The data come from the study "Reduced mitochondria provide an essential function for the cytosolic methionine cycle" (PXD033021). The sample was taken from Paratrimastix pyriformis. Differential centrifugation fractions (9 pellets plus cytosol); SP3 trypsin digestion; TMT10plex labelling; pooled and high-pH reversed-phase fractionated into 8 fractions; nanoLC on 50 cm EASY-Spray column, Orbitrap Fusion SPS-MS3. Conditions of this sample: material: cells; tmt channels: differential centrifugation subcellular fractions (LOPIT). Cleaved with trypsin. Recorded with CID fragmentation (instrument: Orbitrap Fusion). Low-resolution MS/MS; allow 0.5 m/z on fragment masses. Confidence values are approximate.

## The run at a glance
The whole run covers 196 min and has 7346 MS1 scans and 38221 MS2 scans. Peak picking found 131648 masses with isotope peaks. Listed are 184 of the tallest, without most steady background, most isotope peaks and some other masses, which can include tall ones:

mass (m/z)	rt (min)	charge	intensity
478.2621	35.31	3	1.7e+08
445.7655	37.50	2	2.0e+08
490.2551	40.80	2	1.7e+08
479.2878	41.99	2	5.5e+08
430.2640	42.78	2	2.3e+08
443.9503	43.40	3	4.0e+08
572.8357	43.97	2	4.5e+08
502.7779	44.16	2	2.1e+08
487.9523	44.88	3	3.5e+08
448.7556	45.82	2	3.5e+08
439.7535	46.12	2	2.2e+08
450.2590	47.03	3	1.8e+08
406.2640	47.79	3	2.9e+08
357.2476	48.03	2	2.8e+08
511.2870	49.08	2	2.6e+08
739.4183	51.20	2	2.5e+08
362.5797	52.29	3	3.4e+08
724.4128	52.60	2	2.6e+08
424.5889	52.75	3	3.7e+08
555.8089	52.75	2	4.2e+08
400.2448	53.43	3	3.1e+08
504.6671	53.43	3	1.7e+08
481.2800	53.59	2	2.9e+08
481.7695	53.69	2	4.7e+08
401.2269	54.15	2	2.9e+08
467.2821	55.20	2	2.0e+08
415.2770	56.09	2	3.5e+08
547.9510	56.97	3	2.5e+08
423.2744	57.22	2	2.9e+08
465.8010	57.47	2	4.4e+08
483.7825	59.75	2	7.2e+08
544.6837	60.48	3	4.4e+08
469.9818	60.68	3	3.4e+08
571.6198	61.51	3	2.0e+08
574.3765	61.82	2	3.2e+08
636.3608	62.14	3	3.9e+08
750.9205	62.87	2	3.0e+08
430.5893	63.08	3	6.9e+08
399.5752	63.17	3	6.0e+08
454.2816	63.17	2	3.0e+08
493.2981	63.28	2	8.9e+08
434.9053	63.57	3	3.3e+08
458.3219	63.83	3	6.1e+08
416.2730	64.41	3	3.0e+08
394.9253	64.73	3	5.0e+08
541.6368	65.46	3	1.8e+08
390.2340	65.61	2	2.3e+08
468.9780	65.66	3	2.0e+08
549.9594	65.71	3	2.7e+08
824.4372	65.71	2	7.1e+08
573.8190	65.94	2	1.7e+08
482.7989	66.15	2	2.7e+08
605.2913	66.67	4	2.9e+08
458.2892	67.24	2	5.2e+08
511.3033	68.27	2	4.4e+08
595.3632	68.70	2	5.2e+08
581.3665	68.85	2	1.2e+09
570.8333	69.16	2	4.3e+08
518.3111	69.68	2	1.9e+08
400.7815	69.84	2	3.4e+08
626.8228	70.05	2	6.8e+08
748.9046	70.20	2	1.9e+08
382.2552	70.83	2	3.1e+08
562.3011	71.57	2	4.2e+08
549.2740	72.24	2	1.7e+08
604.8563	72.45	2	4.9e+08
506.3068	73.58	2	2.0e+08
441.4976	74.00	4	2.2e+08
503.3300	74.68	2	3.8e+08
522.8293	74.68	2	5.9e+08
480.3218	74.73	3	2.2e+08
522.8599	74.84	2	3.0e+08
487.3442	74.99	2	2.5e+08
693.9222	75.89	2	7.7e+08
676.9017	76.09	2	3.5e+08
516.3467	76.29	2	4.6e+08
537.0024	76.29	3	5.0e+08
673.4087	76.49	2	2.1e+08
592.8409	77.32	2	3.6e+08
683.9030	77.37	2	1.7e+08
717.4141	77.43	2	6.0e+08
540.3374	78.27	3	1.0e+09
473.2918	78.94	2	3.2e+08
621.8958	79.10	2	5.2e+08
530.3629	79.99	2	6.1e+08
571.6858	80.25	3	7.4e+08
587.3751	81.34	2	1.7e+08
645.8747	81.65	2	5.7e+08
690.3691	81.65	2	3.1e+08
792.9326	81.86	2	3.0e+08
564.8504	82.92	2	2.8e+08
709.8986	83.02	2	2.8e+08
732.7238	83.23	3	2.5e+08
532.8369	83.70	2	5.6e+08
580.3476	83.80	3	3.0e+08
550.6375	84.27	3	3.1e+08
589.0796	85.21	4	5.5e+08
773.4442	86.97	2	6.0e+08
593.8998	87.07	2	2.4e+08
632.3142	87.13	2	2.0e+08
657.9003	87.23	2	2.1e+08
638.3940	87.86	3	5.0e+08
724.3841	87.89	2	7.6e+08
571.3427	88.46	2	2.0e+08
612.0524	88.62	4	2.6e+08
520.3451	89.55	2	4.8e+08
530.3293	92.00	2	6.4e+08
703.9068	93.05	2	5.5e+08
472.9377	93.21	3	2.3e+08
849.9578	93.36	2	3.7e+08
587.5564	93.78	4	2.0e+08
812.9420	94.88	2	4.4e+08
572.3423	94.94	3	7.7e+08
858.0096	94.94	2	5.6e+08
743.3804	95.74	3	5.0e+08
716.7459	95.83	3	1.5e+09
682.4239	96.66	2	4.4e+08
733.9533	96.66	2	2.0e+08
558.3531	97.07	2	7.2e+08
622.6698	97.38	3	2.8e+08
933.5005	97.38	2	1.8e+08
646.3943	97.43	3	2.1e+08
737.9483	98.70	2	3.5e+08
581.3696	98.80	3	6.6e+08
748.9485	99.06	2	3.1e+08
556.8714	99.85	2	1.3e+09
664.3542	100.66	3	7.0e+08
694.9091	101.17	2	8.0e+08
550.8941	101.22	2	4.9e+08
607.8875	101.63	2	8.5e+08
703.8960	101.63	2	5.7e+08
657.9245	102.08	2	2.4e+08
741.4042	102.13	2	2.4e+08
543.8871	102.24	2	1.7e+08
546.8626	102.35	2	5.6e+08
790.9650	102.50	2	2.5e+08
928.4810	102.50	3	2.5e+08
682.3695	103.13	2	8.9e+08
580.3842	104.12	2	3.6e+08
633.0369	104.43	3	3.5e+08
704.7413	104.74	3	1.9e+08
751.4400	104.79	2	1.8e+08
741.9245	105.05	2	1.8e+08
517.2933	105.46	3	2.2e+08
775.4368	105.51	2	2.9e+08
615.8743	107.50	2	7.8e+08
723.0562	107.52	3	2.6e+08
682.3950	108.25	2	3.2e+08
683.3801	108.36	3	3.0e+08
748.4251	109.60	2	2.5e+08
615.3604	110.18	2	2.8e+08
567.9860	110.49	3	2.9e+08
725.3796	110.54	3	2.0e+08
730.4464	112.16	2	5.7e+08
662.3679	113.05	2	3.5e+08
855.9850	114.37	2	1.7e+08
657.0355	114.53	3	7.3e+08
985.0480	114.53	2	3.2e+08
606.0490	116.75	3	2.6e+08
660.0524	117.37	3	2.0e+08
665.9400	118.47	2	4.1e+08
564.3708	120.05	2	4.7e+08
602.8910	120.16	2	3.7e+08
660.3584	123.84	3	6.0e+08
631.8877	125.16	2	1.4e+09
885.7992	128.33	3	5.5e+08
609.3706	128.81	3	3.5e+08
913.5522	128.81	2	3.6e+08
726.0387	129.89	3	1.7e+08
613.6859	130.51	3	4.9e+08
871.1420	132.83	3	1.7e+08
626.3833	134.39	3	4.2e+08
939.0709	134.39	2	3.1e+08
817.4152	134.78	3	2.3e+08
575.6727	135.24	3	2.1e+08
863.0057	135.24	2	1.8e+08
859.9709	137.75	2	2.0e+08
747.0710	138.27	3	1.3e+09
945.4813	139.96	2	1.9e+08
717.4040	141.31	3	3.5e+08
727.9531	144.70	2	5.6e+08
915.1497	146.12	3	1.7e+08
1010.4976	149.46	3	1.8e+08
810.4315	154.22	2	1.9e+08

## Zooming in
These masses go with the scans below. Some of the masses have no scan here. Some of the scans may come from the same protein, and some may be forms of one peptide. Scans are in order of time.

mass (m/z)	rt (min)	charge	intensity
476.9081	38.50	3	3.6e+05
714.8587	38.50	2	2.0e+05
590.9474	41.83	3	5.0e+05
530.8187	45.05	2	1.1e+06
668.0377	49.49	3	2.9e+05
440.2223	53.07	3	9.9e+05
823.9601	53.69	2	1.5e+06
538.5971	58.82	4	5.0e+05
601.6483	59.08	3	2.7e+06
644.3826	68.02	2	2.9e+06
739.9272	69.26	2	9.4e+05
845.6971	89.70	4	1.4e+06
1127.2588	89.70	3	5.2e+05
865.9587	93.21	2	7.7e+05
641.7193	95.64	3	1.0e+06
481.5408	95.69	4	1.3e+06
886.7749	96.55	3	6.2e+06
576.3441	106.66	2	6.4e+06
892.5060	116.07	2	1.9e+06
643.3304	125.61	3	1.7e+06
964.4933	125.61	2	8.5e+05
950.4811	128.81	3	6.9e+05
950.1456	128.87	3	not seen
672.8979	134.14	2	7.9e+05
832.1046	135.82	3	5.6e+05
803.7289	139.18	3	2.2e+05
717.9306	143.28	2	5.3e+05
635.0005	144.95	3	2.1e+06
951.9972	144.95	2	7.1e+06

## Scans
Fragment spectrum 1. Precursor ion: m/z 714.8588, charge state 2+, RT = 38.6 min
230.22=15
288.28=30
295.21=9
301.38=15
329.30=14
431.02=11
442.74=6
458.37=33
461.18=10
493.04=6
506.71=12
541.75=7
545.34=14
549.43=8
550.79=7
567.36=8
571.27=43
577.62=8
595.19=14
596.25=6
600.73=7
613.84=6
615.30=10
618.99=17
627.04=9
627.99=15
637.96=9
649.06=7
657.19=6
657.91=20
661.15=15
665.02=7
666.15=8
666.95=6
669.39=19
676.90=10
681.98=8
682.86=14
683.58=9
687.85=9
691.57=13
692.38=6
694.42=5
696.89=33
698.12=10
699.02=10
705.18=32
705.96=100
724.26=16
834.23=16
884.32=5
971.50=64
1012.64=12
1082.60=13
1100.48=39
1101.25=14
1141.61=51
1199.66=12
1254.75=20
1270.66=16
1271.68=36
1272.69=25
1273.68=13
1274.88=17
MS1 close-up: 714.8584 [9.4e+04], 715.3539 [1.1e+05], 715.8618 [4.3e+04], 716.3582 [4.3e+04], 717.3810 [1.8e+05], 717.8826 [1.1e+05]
Sequence: [+229.1629]-VEHEC[+57.0215]QELR
Probability: 0.99
From: Flagellar-associated protein (PAPYR_5659, A0ABQ8ULV6)
Peak assignments:
705.96,p-H2O++
971.50,y7
1141.61,b7
571.27,b7++
1100.48,y8
458.37,b2
288.28,y2
1254.75,b8
627.99,b8++
301.38,a1
329.30,b1
545.34,y4
1012.64,b6
567.36,a3
550.79,y8++
541.75,y8-H2O++
442.74,b5++

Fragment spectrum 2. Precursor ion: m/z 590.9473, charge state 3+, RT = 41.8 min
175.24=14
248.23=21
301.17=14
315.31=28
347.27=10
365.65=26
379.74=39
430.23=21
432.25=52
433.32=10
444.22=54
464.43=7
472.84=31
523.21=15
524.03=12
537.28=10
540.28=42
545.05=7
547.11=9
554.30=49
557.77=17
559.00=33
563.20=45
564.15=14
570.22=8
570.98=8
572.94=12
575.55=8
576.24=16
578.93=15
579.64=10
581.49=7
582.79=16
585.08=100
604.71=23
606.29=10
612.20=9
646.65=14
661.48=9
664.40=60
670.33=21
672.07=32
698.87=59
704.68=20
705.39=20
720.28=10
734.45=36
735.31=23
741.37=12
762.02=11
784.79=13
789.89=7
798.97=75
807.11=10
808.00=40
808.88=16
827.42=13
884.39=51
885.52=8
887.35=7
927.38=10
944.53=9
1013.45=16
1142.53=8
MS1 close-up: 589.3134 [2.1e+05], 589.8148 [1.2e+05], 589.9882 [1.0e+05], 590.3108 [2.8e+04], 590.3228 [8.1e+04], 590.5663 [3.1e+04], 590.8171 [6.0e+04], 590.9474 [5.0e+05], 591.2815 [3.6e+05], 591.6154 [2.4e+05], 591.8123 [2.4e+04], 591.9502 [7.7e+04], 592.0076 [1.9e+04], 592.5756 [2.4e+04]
Sequence: [+229.1629]-RGGEEEGYTMGAER
Probability: 0.99
From: Uncharacterized protein (PAPYR_9221, A0ABQ8U8V7)
Peak assignments:
585.08,p-H2O+++
798.97,b13++
664.40,y6
698.87,b11++
444.22,b6++
432.25,y4
884.39,y8
554.30,b8++
563.20,y5
379.74,b5++
734.45,b12++
472.84,b7++
315.31,b4++
604.71,b9++
670.33,b10++
1013.45,y9
564.15,y5 isotope
175.24,y1
827.42,y7
741.37,b5-NH3
433.32,y4 isotope
661.48,b10-H2O++
944.53,b7
885.52,y8 isotope
1142.53,y10
887.35,b6
789.89,b13-H2O++

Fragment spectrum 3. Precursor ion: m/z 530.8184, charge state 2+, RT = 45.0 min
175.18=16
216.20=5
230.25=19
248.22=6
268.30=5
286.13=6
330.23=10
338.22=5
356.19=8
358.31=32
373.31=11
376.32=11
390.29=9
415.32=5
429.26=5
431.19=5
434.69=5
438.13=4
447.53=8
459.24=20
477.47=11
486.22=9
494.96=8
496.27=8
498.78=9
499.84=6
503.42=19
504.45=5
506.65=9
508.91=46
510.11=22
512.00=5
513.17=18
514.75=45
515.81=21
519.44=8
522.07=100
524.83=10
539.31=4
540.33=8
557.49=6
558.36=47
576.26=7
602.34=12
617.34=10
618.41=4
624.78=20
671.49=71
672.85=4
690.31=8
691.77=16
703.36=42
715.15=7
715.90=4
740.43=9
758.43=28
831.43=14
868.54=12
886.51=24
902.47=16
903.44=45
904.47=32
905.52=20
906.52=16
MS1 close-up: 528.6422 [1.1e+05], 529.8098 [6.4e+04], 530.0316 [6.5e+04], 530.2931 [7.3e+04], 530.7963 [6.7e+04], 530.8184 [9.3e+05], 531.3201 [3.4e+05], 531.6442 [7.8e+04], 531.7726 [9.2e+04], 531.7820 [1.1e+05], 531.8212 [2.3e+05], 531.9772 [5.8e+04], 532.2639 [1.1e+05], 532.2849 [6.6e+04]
Sequence: [+229.1629]-QTVLSQR
Probability: 0.95
From: Flagellar-associated protein (PAPYR_5659, A0ABQ8ULV6)
Peak assignments:
522.07,p-H2O++
671.49,b4
558.36,b3
703.36,y6
358.31,b1
758.43,b5
886.51,b6
459.24,b2
503.42,y4
175.18,y1
868.54,b6-H2O
602.34,y5
330.23,a1
740.43,b5-H2O
390.29,y3
540.33,b3-H2O
286.13,y2-NH3
504.45,y4 isotope

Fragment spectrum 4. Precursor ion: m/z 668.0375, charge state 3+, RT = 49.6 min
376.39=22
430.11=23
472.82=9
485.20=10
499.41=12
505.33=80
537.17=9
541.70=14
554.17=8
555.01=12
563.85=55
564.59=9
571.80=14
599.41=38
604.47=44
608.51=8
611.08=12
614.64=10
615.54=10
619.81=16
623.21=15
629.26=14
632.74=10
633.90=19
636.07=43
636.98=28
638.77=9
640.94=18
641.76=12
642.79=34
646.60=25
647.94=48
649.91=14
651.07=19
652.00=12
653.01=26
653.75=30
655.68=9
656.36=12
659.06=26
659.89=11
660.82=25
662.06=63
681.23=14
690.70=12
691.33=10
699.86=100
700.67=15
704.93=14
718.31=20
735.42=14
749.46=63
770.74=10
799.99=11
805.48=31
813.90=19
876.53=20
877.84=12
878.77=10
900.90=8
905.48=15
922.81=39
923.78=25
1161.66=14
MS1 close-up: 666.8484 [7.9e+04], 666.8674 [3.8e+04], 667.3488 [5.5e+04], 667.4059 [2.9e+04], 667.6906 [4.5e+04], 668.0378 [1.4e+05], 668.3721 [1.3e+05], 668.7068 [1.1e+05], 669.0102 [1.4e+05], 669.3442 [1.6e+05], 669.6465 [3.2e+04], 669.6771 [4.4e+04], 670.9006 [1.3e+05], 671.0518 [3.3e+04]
Sequence: [+229.1629]-RTPGGPTTEASNVQ[+0.9840]K[+229.1629]
Probability: 0.99
From: Phosphate transport (Pho88) (PAPYR_6859, A0ABQ8UEA4)
Peak assignments:
699.86,b12++
505.33,y2
662.06,p-H2O+++
749.46,b13++
563.85,b9++
604.47,y3 or y9++
599.41,b10++
642.79,b11++
805.48,y5
653.01,y10++
376.39,y1
876.53,y6
718.31,y4
633.90,b11-H2O++
813.90,b14++
555.01,b9-H2O++
499.41,b8++

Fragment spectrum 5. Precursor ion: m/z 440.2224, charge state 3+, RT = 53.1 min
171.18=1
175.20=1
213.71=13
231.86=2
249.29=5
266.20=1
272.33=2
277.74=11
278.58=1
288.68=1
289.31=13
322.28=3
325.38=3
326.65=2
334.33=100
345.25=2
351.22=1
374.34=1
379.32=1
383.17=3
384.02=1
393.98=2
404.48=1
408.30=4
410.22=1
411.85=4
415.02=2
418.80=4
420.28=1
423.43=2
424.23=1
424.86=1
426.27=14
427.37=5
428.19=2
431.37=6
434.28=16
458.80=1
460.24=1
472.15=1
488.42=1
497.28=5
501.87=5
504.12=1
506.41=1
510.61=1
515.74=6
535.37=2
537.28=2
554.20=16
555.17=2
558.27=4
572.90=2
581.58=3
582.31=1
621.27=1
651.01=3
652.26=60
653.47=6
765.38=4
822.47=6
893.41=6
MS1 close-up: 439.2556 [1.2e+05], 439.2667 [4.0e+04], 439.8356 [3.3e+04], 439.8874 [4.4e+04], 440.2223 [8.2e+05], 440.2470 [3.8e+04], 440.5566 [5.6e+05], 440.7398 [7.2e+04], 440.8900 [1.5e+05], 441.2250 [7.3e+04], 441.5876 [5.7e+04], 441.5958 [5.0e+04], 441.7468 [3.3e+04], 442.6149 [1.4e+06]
Sequence: [+229.1629]-FC[+57.0215]DLGAHGGR
Probability: 0.99
From: Uncharacterized protein (PAPYR_9221, A0ABQ8U8V7)
Peak assignments:
334.33,y7++
652.26,b3
554.20,y6
434.28,p-H2O+++
426.27,y4
289.31,y3
213.71,y4++
277.74,y6++
515.74,b7++
893.41,b6
822.47,b5
497.28,y5
427.37,y4 isotope
249.29,y5++
408.30,y4-H2O
765.38,b4
411.85,b5++
535.37,b8-H2O++
555.17,y6 isotope

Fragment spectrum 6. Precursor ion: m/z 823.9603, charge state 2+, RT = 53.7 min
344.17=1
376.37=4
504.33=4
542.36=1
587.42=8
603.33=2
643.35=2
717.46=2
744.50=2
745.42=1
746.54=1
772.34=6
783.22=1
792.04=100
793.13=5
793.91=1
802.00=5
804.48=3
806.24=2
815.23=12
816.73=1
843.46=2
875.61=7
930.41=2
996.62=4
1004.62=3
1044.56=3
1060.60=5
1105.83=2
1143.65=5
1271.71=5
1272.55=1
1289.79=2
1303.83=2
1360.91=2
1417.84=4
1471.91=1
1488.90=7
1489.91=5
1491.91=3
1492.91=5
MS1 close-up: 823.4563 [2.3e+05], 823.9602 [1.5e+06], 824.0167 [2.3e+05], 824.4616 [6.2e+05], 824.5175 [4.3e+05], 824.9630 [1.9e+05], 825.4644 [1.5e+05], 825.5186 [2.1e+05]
Sequence: [+229.1629]-GGPTTEASNVQK[+229.1629]
Probability: 0.99
From: Phosphate transport (Pho88) (PAPYR_6859, A0ABQ8UEA4)
Peak assignments:
815.23,p-H2O++
875.61,y6
772.34,b6
1271.71,b11
1143.65,b10
504.33,y2
376.37,y1
804.48,y5
1044.56,b9
1004.62,y7
643.35,b5
1303.83,y10
717.46,y4
843.46,b7
542.36,b4
1272.55,b11 isotope

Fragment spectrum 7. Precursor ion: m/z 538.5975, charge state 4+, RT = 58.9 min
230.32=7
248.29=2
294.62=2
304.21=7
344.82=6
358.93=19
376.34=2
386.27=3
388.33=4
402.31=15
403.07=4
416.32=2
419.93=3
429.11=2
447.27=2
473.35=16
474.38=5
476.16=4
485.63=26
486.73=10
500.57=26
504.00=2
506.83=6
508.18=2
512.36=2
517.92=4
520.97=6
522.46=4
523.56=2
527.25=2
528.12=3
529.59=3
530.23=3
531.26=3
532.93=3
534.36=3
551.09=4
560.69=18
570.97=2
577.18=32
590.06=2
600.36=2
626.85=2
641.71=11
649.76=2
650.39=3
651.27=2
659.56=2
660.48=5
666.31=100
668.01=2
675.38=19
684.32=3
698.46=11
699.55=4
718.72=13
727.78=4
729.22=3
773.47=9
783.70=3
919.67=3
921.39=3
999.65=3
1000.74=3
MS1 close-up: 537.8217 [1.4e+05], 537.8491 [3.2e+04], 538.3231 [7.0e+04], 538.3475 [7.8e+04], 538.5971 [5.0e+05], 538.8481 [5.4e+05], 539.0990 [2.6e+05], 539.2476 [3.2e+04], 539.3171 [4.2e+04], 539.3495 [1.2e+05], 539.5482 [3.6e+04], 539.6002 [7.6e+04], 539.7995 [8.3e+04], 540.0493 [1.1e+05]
Sequence: [+229.1629]-K[+229.1629]ESPVPK[+229.1629]PQPK[+229.1629]
Probability: 0.99
From: Nucleolar protein NOP52/RRP1 (PAPYR_3521, A0ABQ8UQA2)
Peak assignments:
666.31,y8-H2O++ or y8-NH3++
577.18,y6++
500.57,b5++
485.63,b7+++
675.38,y8++
358.93,b2++
560.69,b9+++
473.35,y2
402.31,b3++
718.72,y9++ or b7-H2O++
698.46,y4
474.38,y2 isotope
699.55,y4 isotope
999.65,b5
376.34,y1

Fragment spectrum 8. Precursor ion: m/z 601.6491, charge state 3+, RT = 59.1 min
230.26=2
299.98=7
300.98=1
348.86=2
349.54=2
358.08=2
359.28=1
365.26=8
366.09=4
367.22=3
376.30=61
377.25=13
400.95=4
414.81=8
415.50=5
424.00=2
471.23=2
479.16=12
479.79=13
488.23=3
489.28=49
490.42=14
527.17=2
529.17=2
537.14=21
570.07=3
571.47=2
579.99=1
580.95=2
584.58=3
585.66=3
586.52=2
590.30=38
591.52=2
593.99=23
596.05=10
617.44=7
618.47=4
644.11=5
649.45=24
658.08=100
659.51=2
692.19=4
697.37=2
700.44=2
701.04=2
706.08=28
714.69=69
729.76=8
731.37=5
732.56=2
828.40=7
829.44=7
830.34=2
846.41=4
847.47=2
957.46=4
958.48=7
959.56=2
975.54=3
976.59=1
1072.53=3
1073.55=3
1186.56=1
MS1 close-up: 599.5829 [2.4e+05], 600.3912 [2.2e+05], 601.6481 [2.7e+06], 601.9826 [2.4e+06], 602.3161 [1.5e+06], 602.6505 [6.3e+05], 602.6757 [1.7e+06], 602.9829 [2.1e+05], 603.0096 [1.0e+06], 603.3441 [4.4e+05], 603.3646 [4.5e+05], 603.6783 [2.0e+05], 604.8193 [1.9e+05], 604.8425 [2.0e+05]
Sequence: [+229.1629]-HC[+57.0215]AMVEDNQLK[+229.1629]
Probability: 0.99
From: Coatomer subunit beta (PAPYR_2611, A0ABQ8US33)
Peak assignments:
658.08,b9++
714.69,b10++
376.30,y1
489.28,y2
593.99,b8++
537.14,b7++
490.42,y2 isotope
377.25,y1 isotope
479.16,b6++
596.05,p-H2O+++
365.26,b4++
829.44,y5-NH3
828.40,b5
617.44,y3
958.48,y6-NH3
731.37,y4
957.46,b6
846.41,y5
618.47,y3 isotope
1072.53,b7
488.23,y6++
975.54,y6
1073.55,b7 isotope
830.34,y5-NH3 isotope
732.56,y4 isotope
959.56,y6-NH3 isotope
847.47,y5 isotope
976.59,y6 isotope
1186.56,b8

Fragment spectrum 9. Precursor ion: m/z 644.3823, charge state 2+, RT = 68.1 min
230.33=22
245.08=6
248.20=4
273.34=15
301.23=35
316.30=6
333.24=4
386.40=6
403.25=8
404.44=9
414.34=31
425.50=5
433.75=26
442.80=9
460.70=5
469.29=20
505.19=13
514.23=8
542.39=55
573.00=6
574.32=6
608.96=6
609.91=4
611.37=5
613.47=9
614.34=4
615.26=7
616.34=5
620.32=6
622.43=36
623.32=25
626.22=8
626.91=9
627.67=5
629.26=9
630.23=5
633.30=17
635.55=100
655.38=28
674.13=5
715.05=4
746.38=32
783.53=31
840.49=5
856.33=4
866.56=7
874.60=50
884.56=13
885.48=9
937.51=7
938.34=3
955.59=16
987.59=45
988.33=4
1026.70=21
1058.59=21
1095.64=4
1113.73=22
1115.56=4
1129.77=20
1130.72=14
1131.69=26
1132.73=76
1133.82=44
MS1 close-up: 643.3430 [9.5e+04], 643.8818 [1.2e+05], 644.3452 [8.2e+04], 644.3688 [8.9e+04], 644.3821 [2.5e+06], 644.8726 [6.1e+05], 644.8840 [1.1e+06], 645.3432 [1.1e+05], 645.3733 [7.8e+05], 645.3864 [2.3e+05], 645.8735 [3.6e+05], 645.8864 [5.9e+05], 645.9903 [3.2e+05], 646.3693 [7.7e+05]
Sequence: [+229.1629]-ALQLQTAASR
Probability: 0.99
From: Coatomer subunit beta (PAPYR_2611, A0ABQ8US33)
Peak assignments:
635.55,p-H2O++
542.39,b3
874.60,y8
987.59,y9
301.23,b1
746.38,y7
414.34,b2
783.53,b5
655.38,b4
1113.73,b9
1026.70,b8
633.30,y6
955.59,b7
273.34,a1
884.56,b6
505.19,y5
885.48,b6 isotope
404.44,y4
615.26,y6-H2O
937.51,b7-H2O
866.56,b6-H2O
386.40,a2
245.08,y2-NH3
1095.64,b9-H2O
333.24,y3
938.34,b7-H2O isotope

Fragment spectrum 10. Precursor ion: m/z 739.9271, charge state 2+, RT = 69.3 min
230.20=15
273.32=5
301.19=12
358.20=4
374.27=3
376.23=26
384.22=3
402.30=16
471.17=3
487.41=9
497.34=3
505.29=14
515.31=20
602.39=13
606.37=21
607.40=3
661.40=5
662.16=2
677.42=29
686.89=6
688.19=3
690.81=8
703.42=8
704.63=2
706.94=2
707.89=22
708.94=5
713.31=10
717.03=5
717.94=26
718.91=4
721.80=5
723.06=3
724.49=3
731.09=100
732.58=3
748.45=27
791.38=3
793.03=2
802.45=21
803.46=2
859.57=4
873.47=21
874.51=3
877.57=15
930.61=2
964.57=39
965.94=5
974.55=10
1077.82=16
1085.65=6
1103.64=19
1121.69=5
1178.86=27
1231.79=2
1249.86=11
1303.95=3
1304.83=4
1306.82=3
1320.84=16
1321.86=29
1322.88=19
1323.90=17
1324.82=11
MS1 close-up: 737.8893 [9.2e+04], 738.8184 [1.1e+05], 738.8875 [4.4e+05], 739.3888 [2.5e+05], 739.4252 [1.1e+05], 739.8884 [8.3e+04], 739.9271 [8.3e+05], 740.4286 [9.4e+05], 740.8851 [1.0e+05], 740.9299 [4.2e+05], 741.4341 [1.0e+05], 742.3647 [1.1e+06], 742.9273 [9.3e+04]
Sequence: [+229.1629]-ATLSEAATEK[+229.1629]
Probability: 0.99
From: Flagellar-associated protein (PAPYR_5659, A0ABQ8ULV6)
Peak assignments:
731.09,p-H2O++
964.57,y7
677.42,y4
748.45,y5
376.23,y1
802.45,b6
606.37,y3
873.47,b7
515.31,b3
1103.64,b9
402.30,b2
877.57,y6
505.29,y2
602.39,b4
301.19,b1
974.55,b8
713.31,b5-H2O
487.41,a3 or y2-H2O
703.42,a5
1085.65,b9-H2O
273.32,a1
859.57,y6-H2O
358.20,y1-H2O
497.34,b3-H2O
874.51,b7 isotope
607.40,y3 isotope
384.22,b2-H2O
374.27,a2
803.46,b6 isotope

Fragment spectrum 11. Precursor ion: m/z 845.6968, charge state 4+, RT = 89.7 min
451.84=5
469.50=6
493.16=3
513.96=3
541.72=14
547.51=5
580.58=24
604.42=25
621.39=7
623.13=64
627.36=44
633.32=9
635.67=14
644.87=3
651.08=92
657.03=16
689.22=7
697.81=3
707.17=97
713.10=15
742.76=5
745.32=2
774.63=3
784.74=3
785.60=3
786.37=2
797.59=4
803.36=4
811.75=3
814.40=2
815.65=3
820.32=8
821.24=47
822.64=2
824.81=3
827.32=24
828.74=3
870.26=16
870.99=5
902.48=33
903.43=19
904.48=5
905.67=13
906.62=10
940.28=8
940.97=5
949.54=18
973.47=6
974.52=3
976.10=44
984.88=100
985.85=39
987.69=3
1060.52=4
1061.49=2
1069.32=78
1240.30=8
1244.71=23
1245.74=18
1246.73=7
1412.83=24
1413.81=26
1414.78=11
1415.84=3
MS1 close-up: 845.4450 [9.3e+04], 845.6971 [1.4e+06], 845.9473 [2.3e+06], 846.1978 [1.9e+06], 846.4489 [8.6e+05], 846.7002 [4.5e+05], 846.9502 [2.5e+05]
Sequence: [+229.1629]-ALQLQTAASRPTTAVASAPAPSSAPSADEVER
Probability: 0.90
From: Coatomer subunit beta (PAPYR_2611, A0ABQ8US33)
Peak assignments:
984.88,b18++
707.17,y14++
623.13,y12++
902.48,y8
1413.81,y14 isotope
1412.83,y14
1244.71,y12
903.43,y8 isotope
1245.74,y12 isotope
949.54,b17++
870.26,b15++
635.67,b10++
905.67,b16++
973.47,y9
451.84,y8++
870.99,y18++
1060.52,y10
974.52,y9 isotope
1061.49,y10 isotope

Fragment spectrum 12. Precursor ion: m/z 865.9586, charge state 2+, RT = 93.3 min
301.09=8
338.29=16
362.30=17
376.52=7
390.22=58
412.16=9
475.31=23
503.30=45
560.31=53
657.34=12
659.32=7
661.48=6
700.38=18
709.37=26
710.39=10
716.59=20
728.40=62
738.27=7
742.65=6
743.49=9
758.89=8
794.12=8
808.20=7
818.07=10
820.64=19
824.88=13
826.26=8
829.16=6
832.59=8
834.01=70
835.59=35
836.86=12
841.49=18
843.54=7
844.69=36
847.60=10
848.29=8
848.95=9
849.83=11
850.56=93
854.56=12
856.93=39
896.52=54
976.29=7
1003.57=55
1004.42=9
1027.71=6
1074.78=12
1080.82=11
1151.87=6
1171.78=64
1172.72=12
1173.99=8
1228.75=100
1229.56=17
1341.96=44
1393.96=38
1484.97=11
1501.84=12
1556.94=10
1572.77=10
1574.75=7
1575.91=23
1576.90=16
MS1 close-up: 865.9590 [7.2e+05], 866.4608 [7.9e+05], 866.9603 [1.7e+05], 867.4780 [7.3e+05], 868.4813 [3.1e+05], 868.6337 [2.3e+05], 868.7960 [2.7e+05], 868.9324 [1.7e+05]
Sequence: [+229.1629]-C[+57.0215]IGPAPAPSALEYR
Probability: 0.99
From: Coatomer subunit beta (PAPYR_2611, A0ABQ8US33)
Peak assignments:
1228.75,y12
1171.78,y11
728.40,b5
390.22,b1
1003.57,y9
896.52,b7
560.31,b3
503.30,b2
1341.96,y13
856.93,p-H2O++
1393.96,b12
835.59,y7
475.31,a2
700.38,a5
1229.56,y12 isotope
362.30,a1
338.29,y2
1074.78,y10
657.34,b4
1172.72,y11 isotope
1080.82,b9
1556.94,b13
1004.42,y9 isotope
738.27,y6
1151.87,b10

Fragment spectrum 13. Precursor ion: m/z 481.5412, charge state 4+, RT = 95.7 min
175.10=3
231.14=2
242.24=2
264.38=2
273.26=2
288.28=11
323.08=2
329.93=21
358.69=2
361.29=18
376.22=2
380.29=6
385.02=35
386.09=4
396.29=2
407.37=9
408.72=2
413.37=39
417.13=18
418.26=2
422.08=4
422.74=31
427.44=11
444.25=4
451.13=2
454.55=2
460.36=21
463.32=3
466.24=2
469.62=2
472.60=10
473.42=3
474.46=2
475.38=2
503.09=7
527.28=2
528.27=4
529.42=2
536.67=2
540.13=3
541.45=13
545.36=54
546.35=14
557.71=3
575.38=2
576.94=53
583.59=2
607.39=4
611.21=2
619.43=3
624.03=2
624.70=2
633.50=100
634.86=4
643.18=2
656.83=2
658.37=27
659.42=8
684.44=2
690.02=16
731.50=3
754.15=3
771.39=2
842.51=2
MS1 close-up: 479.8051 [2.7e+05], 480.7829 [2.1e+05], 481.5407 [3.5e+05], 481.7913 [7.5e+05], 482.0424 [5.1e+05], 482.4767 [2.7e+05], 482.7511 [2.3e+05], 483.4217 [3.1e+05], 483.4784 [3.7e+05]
Sequence: [+229.1629]-K[+229.1629]EHLDAIIQELR
Probability: 0.99
From: Flagellar-associated protein (PAPYR_5659, A0ABQ8ULV6)
Peak assignments:
633.50,b7++
545.36,y4
576.94,b6++
385.02,b6+++
422.74,b7+++
658.37,y5
460.36,b8+++
329.93,y5++
417.13,y3
690.02,b8++
546.35,y4 isotope
541.45,b5++
288.28,y2
427.44,b3++
659.42,y5 isotope
528.27,y4-NH3
175.10,y1
754.15,b9++
771.39,y6
418.26,y3 isotope
842.51,y7

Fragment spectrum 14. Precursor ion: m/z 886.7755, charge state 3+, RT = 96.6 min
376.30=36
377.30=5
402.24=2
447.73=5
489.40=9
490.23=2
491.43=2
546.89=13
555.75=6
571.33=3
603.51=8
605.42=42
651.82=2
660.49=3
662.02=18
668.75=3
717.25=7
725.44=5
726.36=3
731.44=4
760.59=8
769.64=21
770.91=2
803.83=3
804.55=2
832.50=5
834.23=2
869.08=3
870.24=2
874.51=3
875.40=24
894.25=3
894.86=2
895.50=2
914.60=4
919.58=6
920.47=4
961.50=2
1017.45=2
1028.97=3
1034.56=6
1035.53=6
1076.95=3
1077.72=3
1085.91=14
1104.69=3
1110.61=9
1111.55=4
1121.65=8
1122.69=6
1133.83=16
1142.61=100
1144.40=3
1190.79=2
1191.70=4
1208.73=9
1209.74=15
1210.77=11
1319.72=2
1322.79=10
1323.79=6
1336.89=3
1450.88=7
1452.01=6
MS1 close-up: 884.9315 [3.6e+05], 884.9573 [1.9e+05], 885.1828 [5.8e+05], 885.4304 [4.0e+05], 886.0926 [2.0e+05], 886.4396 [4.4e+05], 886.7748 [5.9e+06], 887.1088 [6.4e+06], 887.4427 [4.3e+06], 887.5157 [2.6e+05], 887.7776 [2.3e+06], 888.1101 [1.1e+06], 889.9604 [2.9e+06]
Sequence: [+229.1629]-AAAQC[+57.0215]YSEVLQSSDSDNNIK[+229.1629]
Probability: 0.99
From: Coatomer subunit beta (PAPYR_2611, A0ABQ8US33)
Peak assignments:
376.30,y1
769.64,b12++
662.02,b10++
1209.74,b9
1085.91,b18++
1210.77,b9 isotope
1322.79,b10
1110.61,b8
489.40,y2
1208.73,y9
603.51,y3
1121.65,y8
760.59,b12-H2O++
1450.88,b11
919.58,y6
1323.79,b10 isotope
1034.56,y7
1122.69,y8 isotope
1452.01,b11 isotope
377.30,y1 isotope
832.50,y5
725.44,y11++
1111.55,b8 isotope
920.47,y6 isotope
731.44,b5
571.33,b4
1104.69,y8-NH3
1336.89,y10
1319.72,y10-NH3
490.23,y2 isotope

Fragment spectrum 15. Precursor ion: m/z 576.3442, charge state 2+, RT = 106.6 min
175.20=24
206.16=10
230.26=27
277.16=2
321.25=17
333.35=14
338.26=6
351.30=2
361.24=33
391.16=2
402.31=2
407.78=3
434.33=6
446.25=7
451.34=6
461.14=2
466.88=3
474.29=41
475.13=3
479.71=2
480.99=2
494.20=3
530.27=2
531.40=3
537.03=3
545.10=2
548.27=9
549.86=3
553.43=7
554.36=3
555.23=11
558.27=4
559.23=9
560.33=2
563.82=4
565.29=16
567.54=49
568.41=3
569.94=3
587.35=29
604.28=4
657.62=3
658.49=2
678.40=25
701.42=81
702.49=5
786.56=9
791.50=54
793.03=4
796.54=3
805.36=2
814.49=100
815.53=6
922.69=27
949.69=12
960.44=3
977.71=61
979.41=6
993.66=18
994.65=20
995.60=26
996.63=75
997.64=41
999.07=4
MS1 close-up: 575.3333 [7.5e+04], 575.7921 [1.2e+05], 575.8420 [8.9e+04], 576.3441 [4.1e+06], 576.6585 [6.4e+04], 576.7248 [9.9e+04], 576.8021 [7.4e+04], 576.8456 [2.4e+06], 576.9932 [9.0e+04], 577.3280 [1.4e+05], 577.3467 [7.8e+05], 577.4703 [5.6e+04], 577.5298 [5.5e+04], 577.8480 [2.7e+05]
Sequence: [+229.1629]-MLINLYR
Probability: 0.99
From: Coatomer subunit beta (PAPYR_2611, A0ABQ8US33)
Peak assignments:
814.49,b5
701.42,b4
977.71,b6
791.50,y6
567.54,p-H2O++
474.29,b2
361.24,b1
587.35,b3
678.40,y5
175.20,y1
321.25,y2-NH3
565.29,y4
333.35,a1
548.27,y4-NH3
786.56,a5
446.25,a2
434.33,y3-NH3
451.34,y3
338.26,y2
815.53,b5 isotope
702.49,b4 isotope
796.54,b5-H2O
475.13,b2 isotope

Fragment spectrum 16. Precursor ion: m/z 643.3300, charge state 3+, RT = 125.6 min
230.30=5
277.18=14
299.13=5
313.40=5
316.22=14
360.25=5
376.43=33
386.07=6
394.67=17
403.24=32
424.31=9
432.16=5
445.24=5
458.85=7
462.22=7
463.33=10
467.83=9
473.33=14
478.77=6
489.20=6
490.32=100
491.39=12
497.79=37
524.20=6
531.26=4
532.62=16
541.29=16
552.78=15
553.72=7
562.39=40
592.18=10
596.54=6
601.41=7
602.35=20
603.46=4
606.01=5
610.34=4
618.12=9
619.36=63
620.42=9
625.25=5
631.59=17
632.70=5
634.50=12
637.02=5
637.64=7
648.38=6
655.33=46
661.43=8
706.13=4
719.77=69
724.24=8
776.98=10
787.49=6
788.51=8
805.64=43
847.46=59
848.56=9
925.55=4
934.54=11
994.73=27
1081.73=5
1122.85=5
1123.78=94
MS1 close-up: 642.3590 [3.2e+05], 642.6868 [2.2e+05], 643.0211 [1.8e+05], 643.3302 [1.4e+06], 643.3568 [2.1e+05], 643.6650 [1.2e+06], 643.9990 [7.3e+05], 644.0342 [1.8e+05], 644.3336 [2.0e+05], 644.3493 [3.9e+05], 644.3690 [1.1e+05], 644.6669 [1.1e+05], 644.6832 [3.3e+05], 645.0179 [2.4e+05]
Sequence: [+229.1629]-TMWAQFEWENK[+229.1629]
Probability: 0.99
From: Coatomer subunit beta (PAPYR_2611, A0ABQ8US33)
Peak assignments:
490.32,y2
1123.78,b7
719.77,b9++ or b4
619.36,y3
847.46,b5
655.33,b8++
805.64,y4
562.39,b7++
497.79,b6++
376.43,y1
403.24,y4++
994.73,b6
602.35,y3-NH3
541.29,y6++
532.62,y6-H2O++
473.33,y2-NH3
491.39,y2 isotope
934.54,y5
776.98,b10++
467.83,y5++
424.31,b5++
848.56,b5 isotope
788.51,y4-NH3
637.64,p-H2O+++
601.41,y3-H2O
462.22,b2
648.38,b3
787.49,y4-H2O
1081.73,y6
603.46,y3-NH3 isotope

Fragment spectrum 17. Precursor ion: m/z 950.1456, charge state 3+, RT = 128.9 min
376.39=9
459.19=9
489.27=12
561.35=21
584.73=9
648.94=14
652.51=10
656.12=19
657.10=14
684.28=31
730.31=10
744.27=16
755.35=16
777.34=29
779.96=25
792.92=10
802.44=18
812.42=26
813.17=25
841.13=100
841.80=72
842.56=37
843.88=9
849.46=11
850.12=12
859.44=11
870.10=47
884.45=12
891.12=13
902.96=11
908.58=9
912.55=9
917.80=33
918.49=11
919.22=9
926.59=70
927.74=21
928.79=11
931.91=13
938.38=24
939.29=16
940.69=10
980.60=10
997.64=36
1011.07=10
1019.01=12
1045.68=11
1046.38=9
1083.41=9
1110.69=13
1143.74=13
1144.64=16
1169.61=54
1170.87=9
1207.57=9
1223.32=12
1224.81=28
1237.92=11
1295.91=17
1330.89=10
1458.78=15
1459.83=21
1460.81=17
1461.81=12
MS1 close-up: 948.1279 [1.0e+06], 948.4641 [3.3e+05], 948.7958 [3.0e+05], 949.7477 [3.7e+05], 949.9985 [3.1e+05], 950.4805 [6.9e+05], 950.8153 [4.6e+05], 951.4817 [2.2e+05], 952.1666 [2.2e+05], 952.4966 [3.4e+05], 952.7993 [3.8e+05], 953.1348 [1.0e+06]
Sequence: [+229.1629]-C[+57.0215]LAIDHDNAGAWANLANC[+57.0215]YLK[+229.1629]
Probability: 0.99
From: Tetratricopeptide repeat protein 27 (PAPYR_2013, A0ABQ8UQM0)
Peak assignments:
841.13,y13++
926.59,y5
870.10,b14++
997.64,y6
917.80,b15-H2O++
684.28,b11++
777.34,y11++ or b12++
1224.81,y8
812.42,y4
813.17,b13++
927.74,y5 isotope
802.44,b5
1295.91,y9
648.94,b10++
1110.69,y7
489.27,y2
1019.01,b17++
652.51,y3
980.60,y6-NH3
376.39,y1
908.58,y5-H2O

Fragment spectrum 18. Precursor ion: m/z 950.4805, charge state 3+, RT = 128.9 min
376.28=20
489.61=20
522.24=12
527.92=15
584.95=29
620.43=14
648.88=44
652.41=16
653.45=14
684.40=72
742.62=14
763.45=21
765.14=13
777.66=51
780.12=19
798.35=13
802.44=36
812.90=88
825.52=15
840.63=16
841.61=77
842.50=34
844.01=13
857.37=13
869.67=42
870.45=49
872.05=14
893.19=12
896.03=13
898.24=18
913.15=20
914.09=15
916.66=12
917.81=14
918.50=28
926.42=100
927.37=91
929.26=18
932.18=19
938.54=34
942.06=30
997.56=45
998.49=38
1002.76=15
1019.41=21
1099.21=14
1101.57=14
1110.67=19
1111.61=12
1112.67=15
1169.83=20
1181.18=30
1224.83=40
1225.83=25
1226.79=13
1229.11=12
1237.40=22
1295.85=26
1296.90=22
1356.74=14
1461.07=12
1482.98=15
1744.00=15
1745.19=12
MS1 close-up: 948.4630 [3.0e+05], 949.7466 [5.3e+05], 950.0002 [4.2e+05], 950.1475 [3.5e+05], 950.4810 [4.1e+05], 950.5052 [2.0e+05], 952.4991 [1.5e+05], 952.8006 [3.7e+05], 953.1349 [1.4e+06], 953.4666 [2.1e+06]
Sequence: [+229.1629]-C[+57.0215]LAIDHDNAGAWANLANC[+57.0215]YLK[+229.1629] selected as M+1
Probability: 0.50
Runners-up: [+229.1629]-C[+57.0215]LAIDHDNAGAWANLAN[+0.9840]C[+57.0215]YLK[+229.1629] [0.15]; [+229.1629]-C[+57.0215]LAIDHDN[+0.9840]AGAWANLANC[+57.0215]YLK[+229.1629] [0.10]; [+229.1629]-C[+57.0215]LAIDHDNAGAWAN[+0.9840]LANC[+57.0215]YLK[+229.1629] [0.05]; another sequence or form [0.20]
From: Tetratricopeptide repeat protein 27 (PAPYR_2013, A0ABQ8UQM0)
Peak assignments for the leading candidate:
926.42,y5 or b15++
812.90,b13++
684.40,b11++
997.56,y6
648.88,b10++
1224.83,y8
802.44,b5
584.95,b8++
1295.85,y9
1225.83,y8 isotope
1237.40,b20++
1019.41,b17++
489.61,y2
376.28,y1
1110.67,y7
898.24,y14++
652.41,y3
527.92,b7++
620.43,b9++
1099.21,b18++
917.81,b15-H2O++
1111.61,y7 isotope

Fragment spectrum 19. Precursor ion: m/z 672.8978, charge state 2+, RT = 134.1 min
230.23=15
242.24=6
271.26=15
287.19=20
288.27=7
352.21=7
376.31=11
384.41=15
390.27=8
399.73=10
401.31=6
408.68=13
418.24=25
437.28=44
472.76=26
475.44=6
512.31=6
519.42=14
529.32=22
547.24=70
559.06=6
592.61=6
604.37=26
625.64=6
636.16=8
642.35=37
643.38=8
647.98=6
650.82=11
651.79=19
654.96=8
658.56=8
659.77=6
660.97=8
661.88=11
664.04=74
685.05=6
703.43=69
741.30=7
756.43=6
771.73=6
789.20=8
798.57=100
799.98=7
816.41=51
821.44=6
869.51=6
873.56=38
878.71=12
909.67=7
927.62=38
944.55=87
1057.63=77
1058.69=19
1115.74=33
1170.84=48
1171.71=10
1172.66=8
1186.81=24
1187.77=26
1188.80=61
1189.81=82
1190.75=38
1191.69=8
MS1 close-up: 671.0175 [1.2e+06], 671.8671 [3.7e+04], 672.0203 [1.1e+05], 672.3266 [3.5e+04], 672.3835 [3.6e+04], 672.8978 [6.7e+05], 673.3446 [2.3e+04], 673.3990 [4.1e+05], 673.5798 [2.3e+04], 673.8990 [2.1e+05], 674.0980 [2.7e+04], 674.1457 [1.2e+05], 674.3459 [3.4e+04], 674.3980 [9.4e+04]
Sequence: [+229.1629]-GMEGVIGALLR
Probability: 0.99
From: BRCT domain-containing protein (PAPYR_730, A0ABQ8UUB9)
Peak assignments:
798.57,y8
944.55,b8
1057.63,b9
664.04,p-H2O++
547.24,b3
703.43,b5
816.41,b6
1170.84,b10
927.62,y9
873.56,b7
642.35,y6
604.37,b4
418.24,b2
529.32,b3-H2O or y5
287.19,b1
1058.69,y10
271.26,y2-NH3
519.42,a3
399.73,y8++
1171.71,b10 isotope
390.27,a2
643.38,y6 isotope
288.27,y2
909.67,y9-H2O
512.31,y5-NH3
401.31,y3

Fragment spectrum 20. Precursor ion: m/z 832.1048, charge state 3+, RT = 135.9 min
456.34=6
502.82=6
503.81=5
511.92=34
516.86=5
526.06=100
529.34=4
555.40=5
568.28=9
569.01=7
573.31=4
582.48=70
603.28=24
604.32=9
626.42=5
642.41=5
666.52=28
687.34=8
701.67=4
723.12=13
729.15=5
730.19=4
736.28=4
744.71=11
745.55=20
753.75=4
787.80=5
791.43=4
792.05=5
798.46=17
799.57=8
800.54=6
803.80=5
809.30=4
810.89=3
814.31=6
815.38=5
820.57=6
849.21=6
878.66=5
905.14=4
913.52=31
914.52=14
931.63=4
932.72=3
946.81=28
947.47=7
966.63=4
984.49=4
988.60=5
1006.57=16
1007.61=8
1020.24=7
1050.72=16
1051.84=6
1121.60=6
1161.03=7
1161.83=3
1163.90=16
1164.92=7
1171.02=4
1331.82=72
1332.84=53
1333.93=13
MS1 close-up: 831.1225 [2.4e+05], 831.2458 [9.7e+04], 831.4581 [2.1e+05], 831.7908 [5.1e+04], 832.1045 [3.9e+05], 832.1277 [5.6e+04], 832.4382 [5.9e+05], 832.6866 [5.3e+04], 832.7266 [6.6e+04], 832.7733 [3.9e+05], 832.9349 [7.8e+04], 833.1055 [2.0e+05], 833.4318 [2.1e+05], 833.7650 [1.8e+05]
Sequence: [+229.1629]-LVLAGDDHLPLDQC[+57.0215]DFPALR
Probability: 0.99
From: Phosphate transport (Pho88) (PAPYR_6859, A0ABQ8UEA4)
Peak assignments:
526.06,b8++
1331.82,y11
582.48,b9++
1332.84,y11 isotope
913.52,b7
666.52,y11++
946.81,b15++
603.28,y5
798.46,b6
1163.90,b9
1050.72,b8
1006.57,y8
914.52,b7 isotope
723.12,y12++
604.32,y5 isotope
687.34,b11++
799.57,b6 isotope
1007.61,y8 isotope
1020.24,b16++
1164.92,b9 isotope
1121.60,y9
849.21,y14++
456.34,y4
1051.84,b8 isotope
626.42,b4
878.66,y7
555.40,b3
988.60,y8-H2O
791.43,y13++

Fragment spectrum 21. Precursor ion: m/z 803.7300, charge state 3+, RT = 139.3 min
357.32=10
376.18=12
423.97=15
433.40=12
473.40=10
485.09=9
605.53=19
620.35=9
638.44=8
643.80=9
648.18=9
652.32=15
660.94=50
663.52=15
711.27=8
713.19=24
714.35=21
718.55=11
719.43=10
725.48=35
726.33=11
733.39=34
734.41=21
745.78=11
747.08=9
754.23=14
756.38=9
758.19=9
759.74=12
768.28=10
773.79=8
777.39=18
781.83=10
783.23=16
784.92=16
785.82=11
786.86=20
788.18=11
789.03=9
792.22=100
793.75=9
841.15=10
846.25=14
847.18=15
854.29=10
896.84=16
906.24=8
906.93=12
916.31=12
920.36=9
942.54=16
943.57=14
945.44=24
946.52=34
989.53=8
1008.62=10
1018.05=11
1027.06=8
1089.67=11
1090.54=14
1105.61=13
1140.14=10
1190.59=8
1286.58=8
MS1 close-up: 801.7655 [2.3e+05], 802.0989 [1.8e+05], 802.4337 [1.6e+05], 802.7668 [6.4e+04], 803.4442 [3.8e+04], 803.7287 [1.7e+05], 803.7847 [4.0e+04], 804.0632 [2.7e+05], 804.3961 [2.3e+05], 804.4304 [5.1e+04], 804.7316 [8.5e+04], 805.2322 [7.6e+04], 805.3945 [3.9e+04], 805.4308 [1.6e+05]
Sequence: [+229.1629]-DQFILVC[+57.0215]NTFTQDLQSHN
Probability: 0.99
From: Coatomer subunit beta (PAPYR_2611, A0ABQ8US33)
Peak assignments:
660.94,b9++
725.48,b10-H2O++
733.39,b4
945.44,b6
713.19,y6
784.92,b11++
942.54,y8
846.25,b5
1105.61,b7
841.15,y7
473.40,b2 or b6++
357.32,y6++ or y3
620.35,b3
485.09,y4
1027.06,b15++
1190.59,y10

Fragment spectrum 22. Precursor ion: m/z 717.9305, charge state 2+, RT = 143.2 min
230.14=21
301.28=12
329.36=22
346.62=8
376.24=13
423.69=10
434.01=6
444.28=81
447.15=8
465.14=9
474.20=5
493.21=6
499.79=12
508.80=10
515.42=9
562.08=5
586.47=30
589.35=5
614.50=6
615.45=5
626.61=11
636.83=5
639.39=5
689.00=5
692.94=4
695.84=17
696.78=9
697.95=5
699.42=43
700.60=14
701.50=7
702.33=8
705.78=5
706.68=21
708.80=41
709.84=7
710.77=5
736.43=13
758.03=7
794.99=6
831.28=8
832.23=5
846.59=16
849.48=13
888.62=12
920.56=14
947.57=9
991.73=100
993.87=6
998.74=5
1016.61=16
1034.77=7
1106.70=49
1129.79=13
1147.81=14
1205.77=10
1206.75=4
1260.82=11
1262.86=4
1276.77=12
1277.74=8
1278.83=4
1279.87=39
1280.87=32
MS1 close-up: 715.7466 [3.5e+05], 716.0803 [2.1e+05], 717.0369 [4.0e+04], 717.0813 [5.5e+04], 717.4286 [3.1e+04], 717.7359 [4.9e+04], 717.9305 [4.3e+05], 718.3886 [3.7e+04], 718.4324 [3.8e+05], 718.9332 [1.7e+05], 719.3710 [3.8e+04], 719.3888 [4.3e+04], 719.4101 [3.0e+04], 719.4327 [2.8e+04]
Sequence: [+229.1629]-VDAALFTSILR
Probability: 0.99
From: Phosphate transport (Pho88) (PAPYR_6859, A0ABQ8UEA4)
Peak assignments:
991.73,y9
444.28,b2
1106.70,y10
699.42,b5
708.80,p-H2O++
586.47,b4
329.36,b1
846.59,b6
1016.61,b8-H2O
920.56,y8
700.60,b5 isotope
1147.81,b9
736.43,y6
1129.79,b9-H2O
849.48,y7
301.28,a1
1260.82,b10
515.42,b3
947.57,b7
1034.77,b8
589.35,y5

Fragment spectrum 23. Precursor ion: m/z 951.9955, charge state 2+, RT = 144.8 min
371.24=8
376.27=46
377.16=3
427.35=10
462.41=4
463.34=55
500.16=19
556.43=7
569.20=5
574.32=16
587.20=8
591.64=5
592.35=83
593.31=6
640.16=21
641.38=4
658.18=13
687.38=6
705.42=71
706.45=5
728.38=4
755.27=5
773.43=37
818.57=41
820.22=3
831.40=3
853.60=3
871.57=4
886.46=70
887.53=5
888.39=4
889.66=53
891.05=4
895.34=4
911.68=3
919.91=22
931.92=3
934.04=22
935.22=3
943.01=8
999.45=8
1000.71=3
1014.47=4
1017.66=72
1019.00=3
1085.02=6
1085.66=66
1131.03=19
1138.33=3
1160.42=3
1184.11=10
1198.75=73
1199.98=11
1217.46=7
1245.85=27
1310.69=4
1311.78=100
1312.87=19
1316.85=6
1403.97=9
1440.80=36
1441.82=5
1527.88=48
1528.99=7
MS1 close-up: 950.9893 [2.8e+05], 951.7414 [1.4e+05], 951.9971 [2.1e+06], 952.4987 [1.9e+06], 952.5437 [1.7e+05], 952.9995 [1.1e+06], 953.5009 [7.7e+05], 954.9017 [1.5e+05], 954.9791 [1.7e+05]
Sequence: [+42.0106]-AQEESADIQALIESK[+229.1629]
Probability: 0.99
From: Coatomer subunit beta (PAPYR_2611, A0ABQ8US33)
Peak assignments:
1311.78,b12
592.35,y3
1198.75,b11
1017.66,y7
705.42,y4
886.46,b8
1085.66,b10
463.34,y2
889.66,y6
1527.88,b14
376.27,y1
818.57,y5
773.43,b7
1440.80,b13
1245.85,y9
640.16,b6-H2O
1131.03,y8
500.16,b4
1312.87,b12 isotope
574.32,y3-H2O
658.18,b6
1403.97,y11
587.20,b5
371.24,b3
1528.99,b14 isotope
687.38,y4-H2O
1316.85,y10
593.31,y3 isotope
569.20,b5-H2O
887.53,b8 isotope
1441.82,b13 isotope
706.45,y4 isotope
755.27,b7-H2O
871.57,y6-H2O
1014.47,b9
1000.71,y7-NH3
377.16,y1 isotope

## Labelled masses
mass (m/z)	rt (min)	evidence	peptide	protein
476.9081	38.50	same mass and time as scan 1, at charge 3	[+229.1629]-VEHEC[+57.0215]QELR	Flagellar-associated protein (A0ABQ8ULV6)
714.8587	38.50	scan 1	[+229.1629]-VEHEC[+57.0215]QELR	Flagellar-associated protein (A0ABQ8ULV6)
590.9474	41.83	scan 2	[+229.1629]-RGGEEEGYTMGAER	Uncharacterized protein (A0ABQ8U8V7)
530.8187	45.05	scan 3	[+229.1629]-QTVLSQR	Flagellar-associated protein (A0ABQ8ULV6)
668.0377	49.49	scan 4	[+229.1629]-RTPGGPTTEASNVQ[+0.9840]K[+229.1629]	Phosphate transport (Pho88) (A0ABQ8UEA4)
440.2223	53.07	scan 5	[+229.1629]-FC[+57.0215]DLGAHGGR	Uncharacterized protein (A0ABQ8U8V7)
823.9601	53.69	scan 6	[+229.1629]-GGPTTEASNVQK[+229.1629]	Phosphate transport (Pho88) (A0ABQ8UEA4)
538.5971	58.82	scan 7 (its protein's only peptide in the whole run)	[+229.1629]-K[+229.1629]ESPVPK[+229.1629]PQPK[+229.1629]	Nucleolar protein NOP52/RRP1 (A0ABQ8UQA2) (rests on one peptide)
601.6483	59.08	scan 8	[+229.1629]-HC[+57.0215]AMVEDNQLK[+229.1629]	Coatomer subunit beta (A0ABQ8US33)
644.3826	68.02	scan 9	[+229.1629]-ALQLQTAASR	Coatomer subunit beta (A0ABQ8US33)
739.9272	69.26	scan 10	[+229.1629]-ATLSEAATEK[+229.1629]	Flagellar-associated protein (A0ABQ8ULV6)
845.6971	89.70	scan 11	[+229.1629]-ALQLQTAASRPTTAVASAPAPSSAPSADEVER	Coatomer subunit beta (A0ABQ8US33)
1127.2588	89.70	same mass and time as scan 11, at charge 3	[+229.1629]-ALQLQTAASRPTTAVASAPAPSSAPSADEVER	Coatomer subunit beta (A0ABQ8US33)
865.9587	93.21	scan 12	[+229.1629]-C[+57.0215]IGPAPAPSALEYR	Coatomer subunit beta (A0ABQ8US33)
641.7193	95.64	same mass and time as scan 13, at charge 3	[+229.1629]-K[+229.1629]EHLDAIIQELR	Flagellar-associated protein (A0ABQ8ULV6)
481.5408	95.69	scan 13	[+229.1629]-K[+229.1629]EHLDAIIQELR	Flagellar-associated protein (A0ABQ8ULV6)
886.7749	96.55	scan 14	[+229.1629]-AAAQC[+57.0215]YSEVLQSSDSDNNIK[+229.1629]	Coatomer subunit beta (A0ABQ8US33)
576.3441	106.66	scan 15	[+229.1629]-MLINLYR	Coatomer subunit beta (A0ABQ8US33)
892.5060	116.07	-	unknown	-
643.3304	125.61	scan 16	[+229.1629]-TMWAQFEWENK[+229.1629]	Coatomer subunit beta (A0ABQ8US33)
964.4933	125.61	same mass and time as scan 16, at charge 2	[+229.1629]-TMWAQFEWENK[+229.1629]	Coatomer subunit beta (A0ABQ8US33)
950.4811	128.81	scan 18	[+229.1629]-C[+57.0215]LAIDHDNAGAWANLANC[+57.0215]YLK[+229.1629] selected as M+1 (modification uncertain)	Tetratricopeptide repeat protein 27 (A0ABQ8UQM0)
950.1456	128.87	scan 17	[+229.1629]-C[+57.0215]LAIDHDNAGAWANLANC[+57.0215]YLK[+229.1629]	Tetratricopeptide repeat protein 27 (A0ABQ8UQM0)
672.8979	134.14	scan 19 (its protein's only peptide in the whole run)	[+229.1629]-GMEGVIGALLR	BRCT domain-containing protein (A0ABQ8UUB9) (rests on one peptide)
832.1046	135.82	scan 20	[+229.1629]-LVLAGDDHLPLDQC[+57.0215]DFPALR	Phosphate transport (Pho88) (A0ABQ8UEA4)
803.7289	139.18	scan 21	[+229.1629]-DQFILVC[+57.0215]NTFTQDLQSHN	Coatomer subunit beta (A0ABQ8US33)
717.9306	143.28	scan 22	[+229.1629]-VDAALFTSILR	Phosphate transport (Pho88) (A0ABQ8UEA4)
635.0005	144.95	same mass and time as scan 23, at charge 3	[+42.0106]-AQEESADIQALIESK[+229.1629]	Coatomer subunit beta (A0ABQ8US33)
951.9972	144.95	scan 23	[+42.0106]-AQEESADIQALIESK[+229.1629]	Coatomer subunit beta (A0ABQ8US33)

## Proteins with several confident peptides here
- Scans 1, 3, 10 and 13: 4 peptides of Flagellar-associated protein (PAPYR_5659, A0ABQ8ULV6). These scans cover residues 242-251, 372-380, 633-639 and 971-982 of its 1027 residues.
- Scans 2 and 5: 2 peptides of Uncharacterized protein (PAPYR_9221, A0ABQ8U8V7). These scans cover residues 171-180 and 187-200 of its 497 residues.
- Scans 4, 6, 20 and 22: 4 peptides of Phosphate transport (Pho88) (PAPYR_6859, A0ABQ8UEA4). These scans cover residues 184-194, 645-664 and 898-912 of its 1016 residues.
- Scans 8, 9, 11, 12, 14, 15, 16, 21 and 23: 9 peptides of Coatomer subunit beta (PAPYR_2611, A0ABQ8US33). These scans cover residues 2-16, 27-33, 50-60, 81-98, 265-284, 357-388 and 860-884 of its 1014 residues.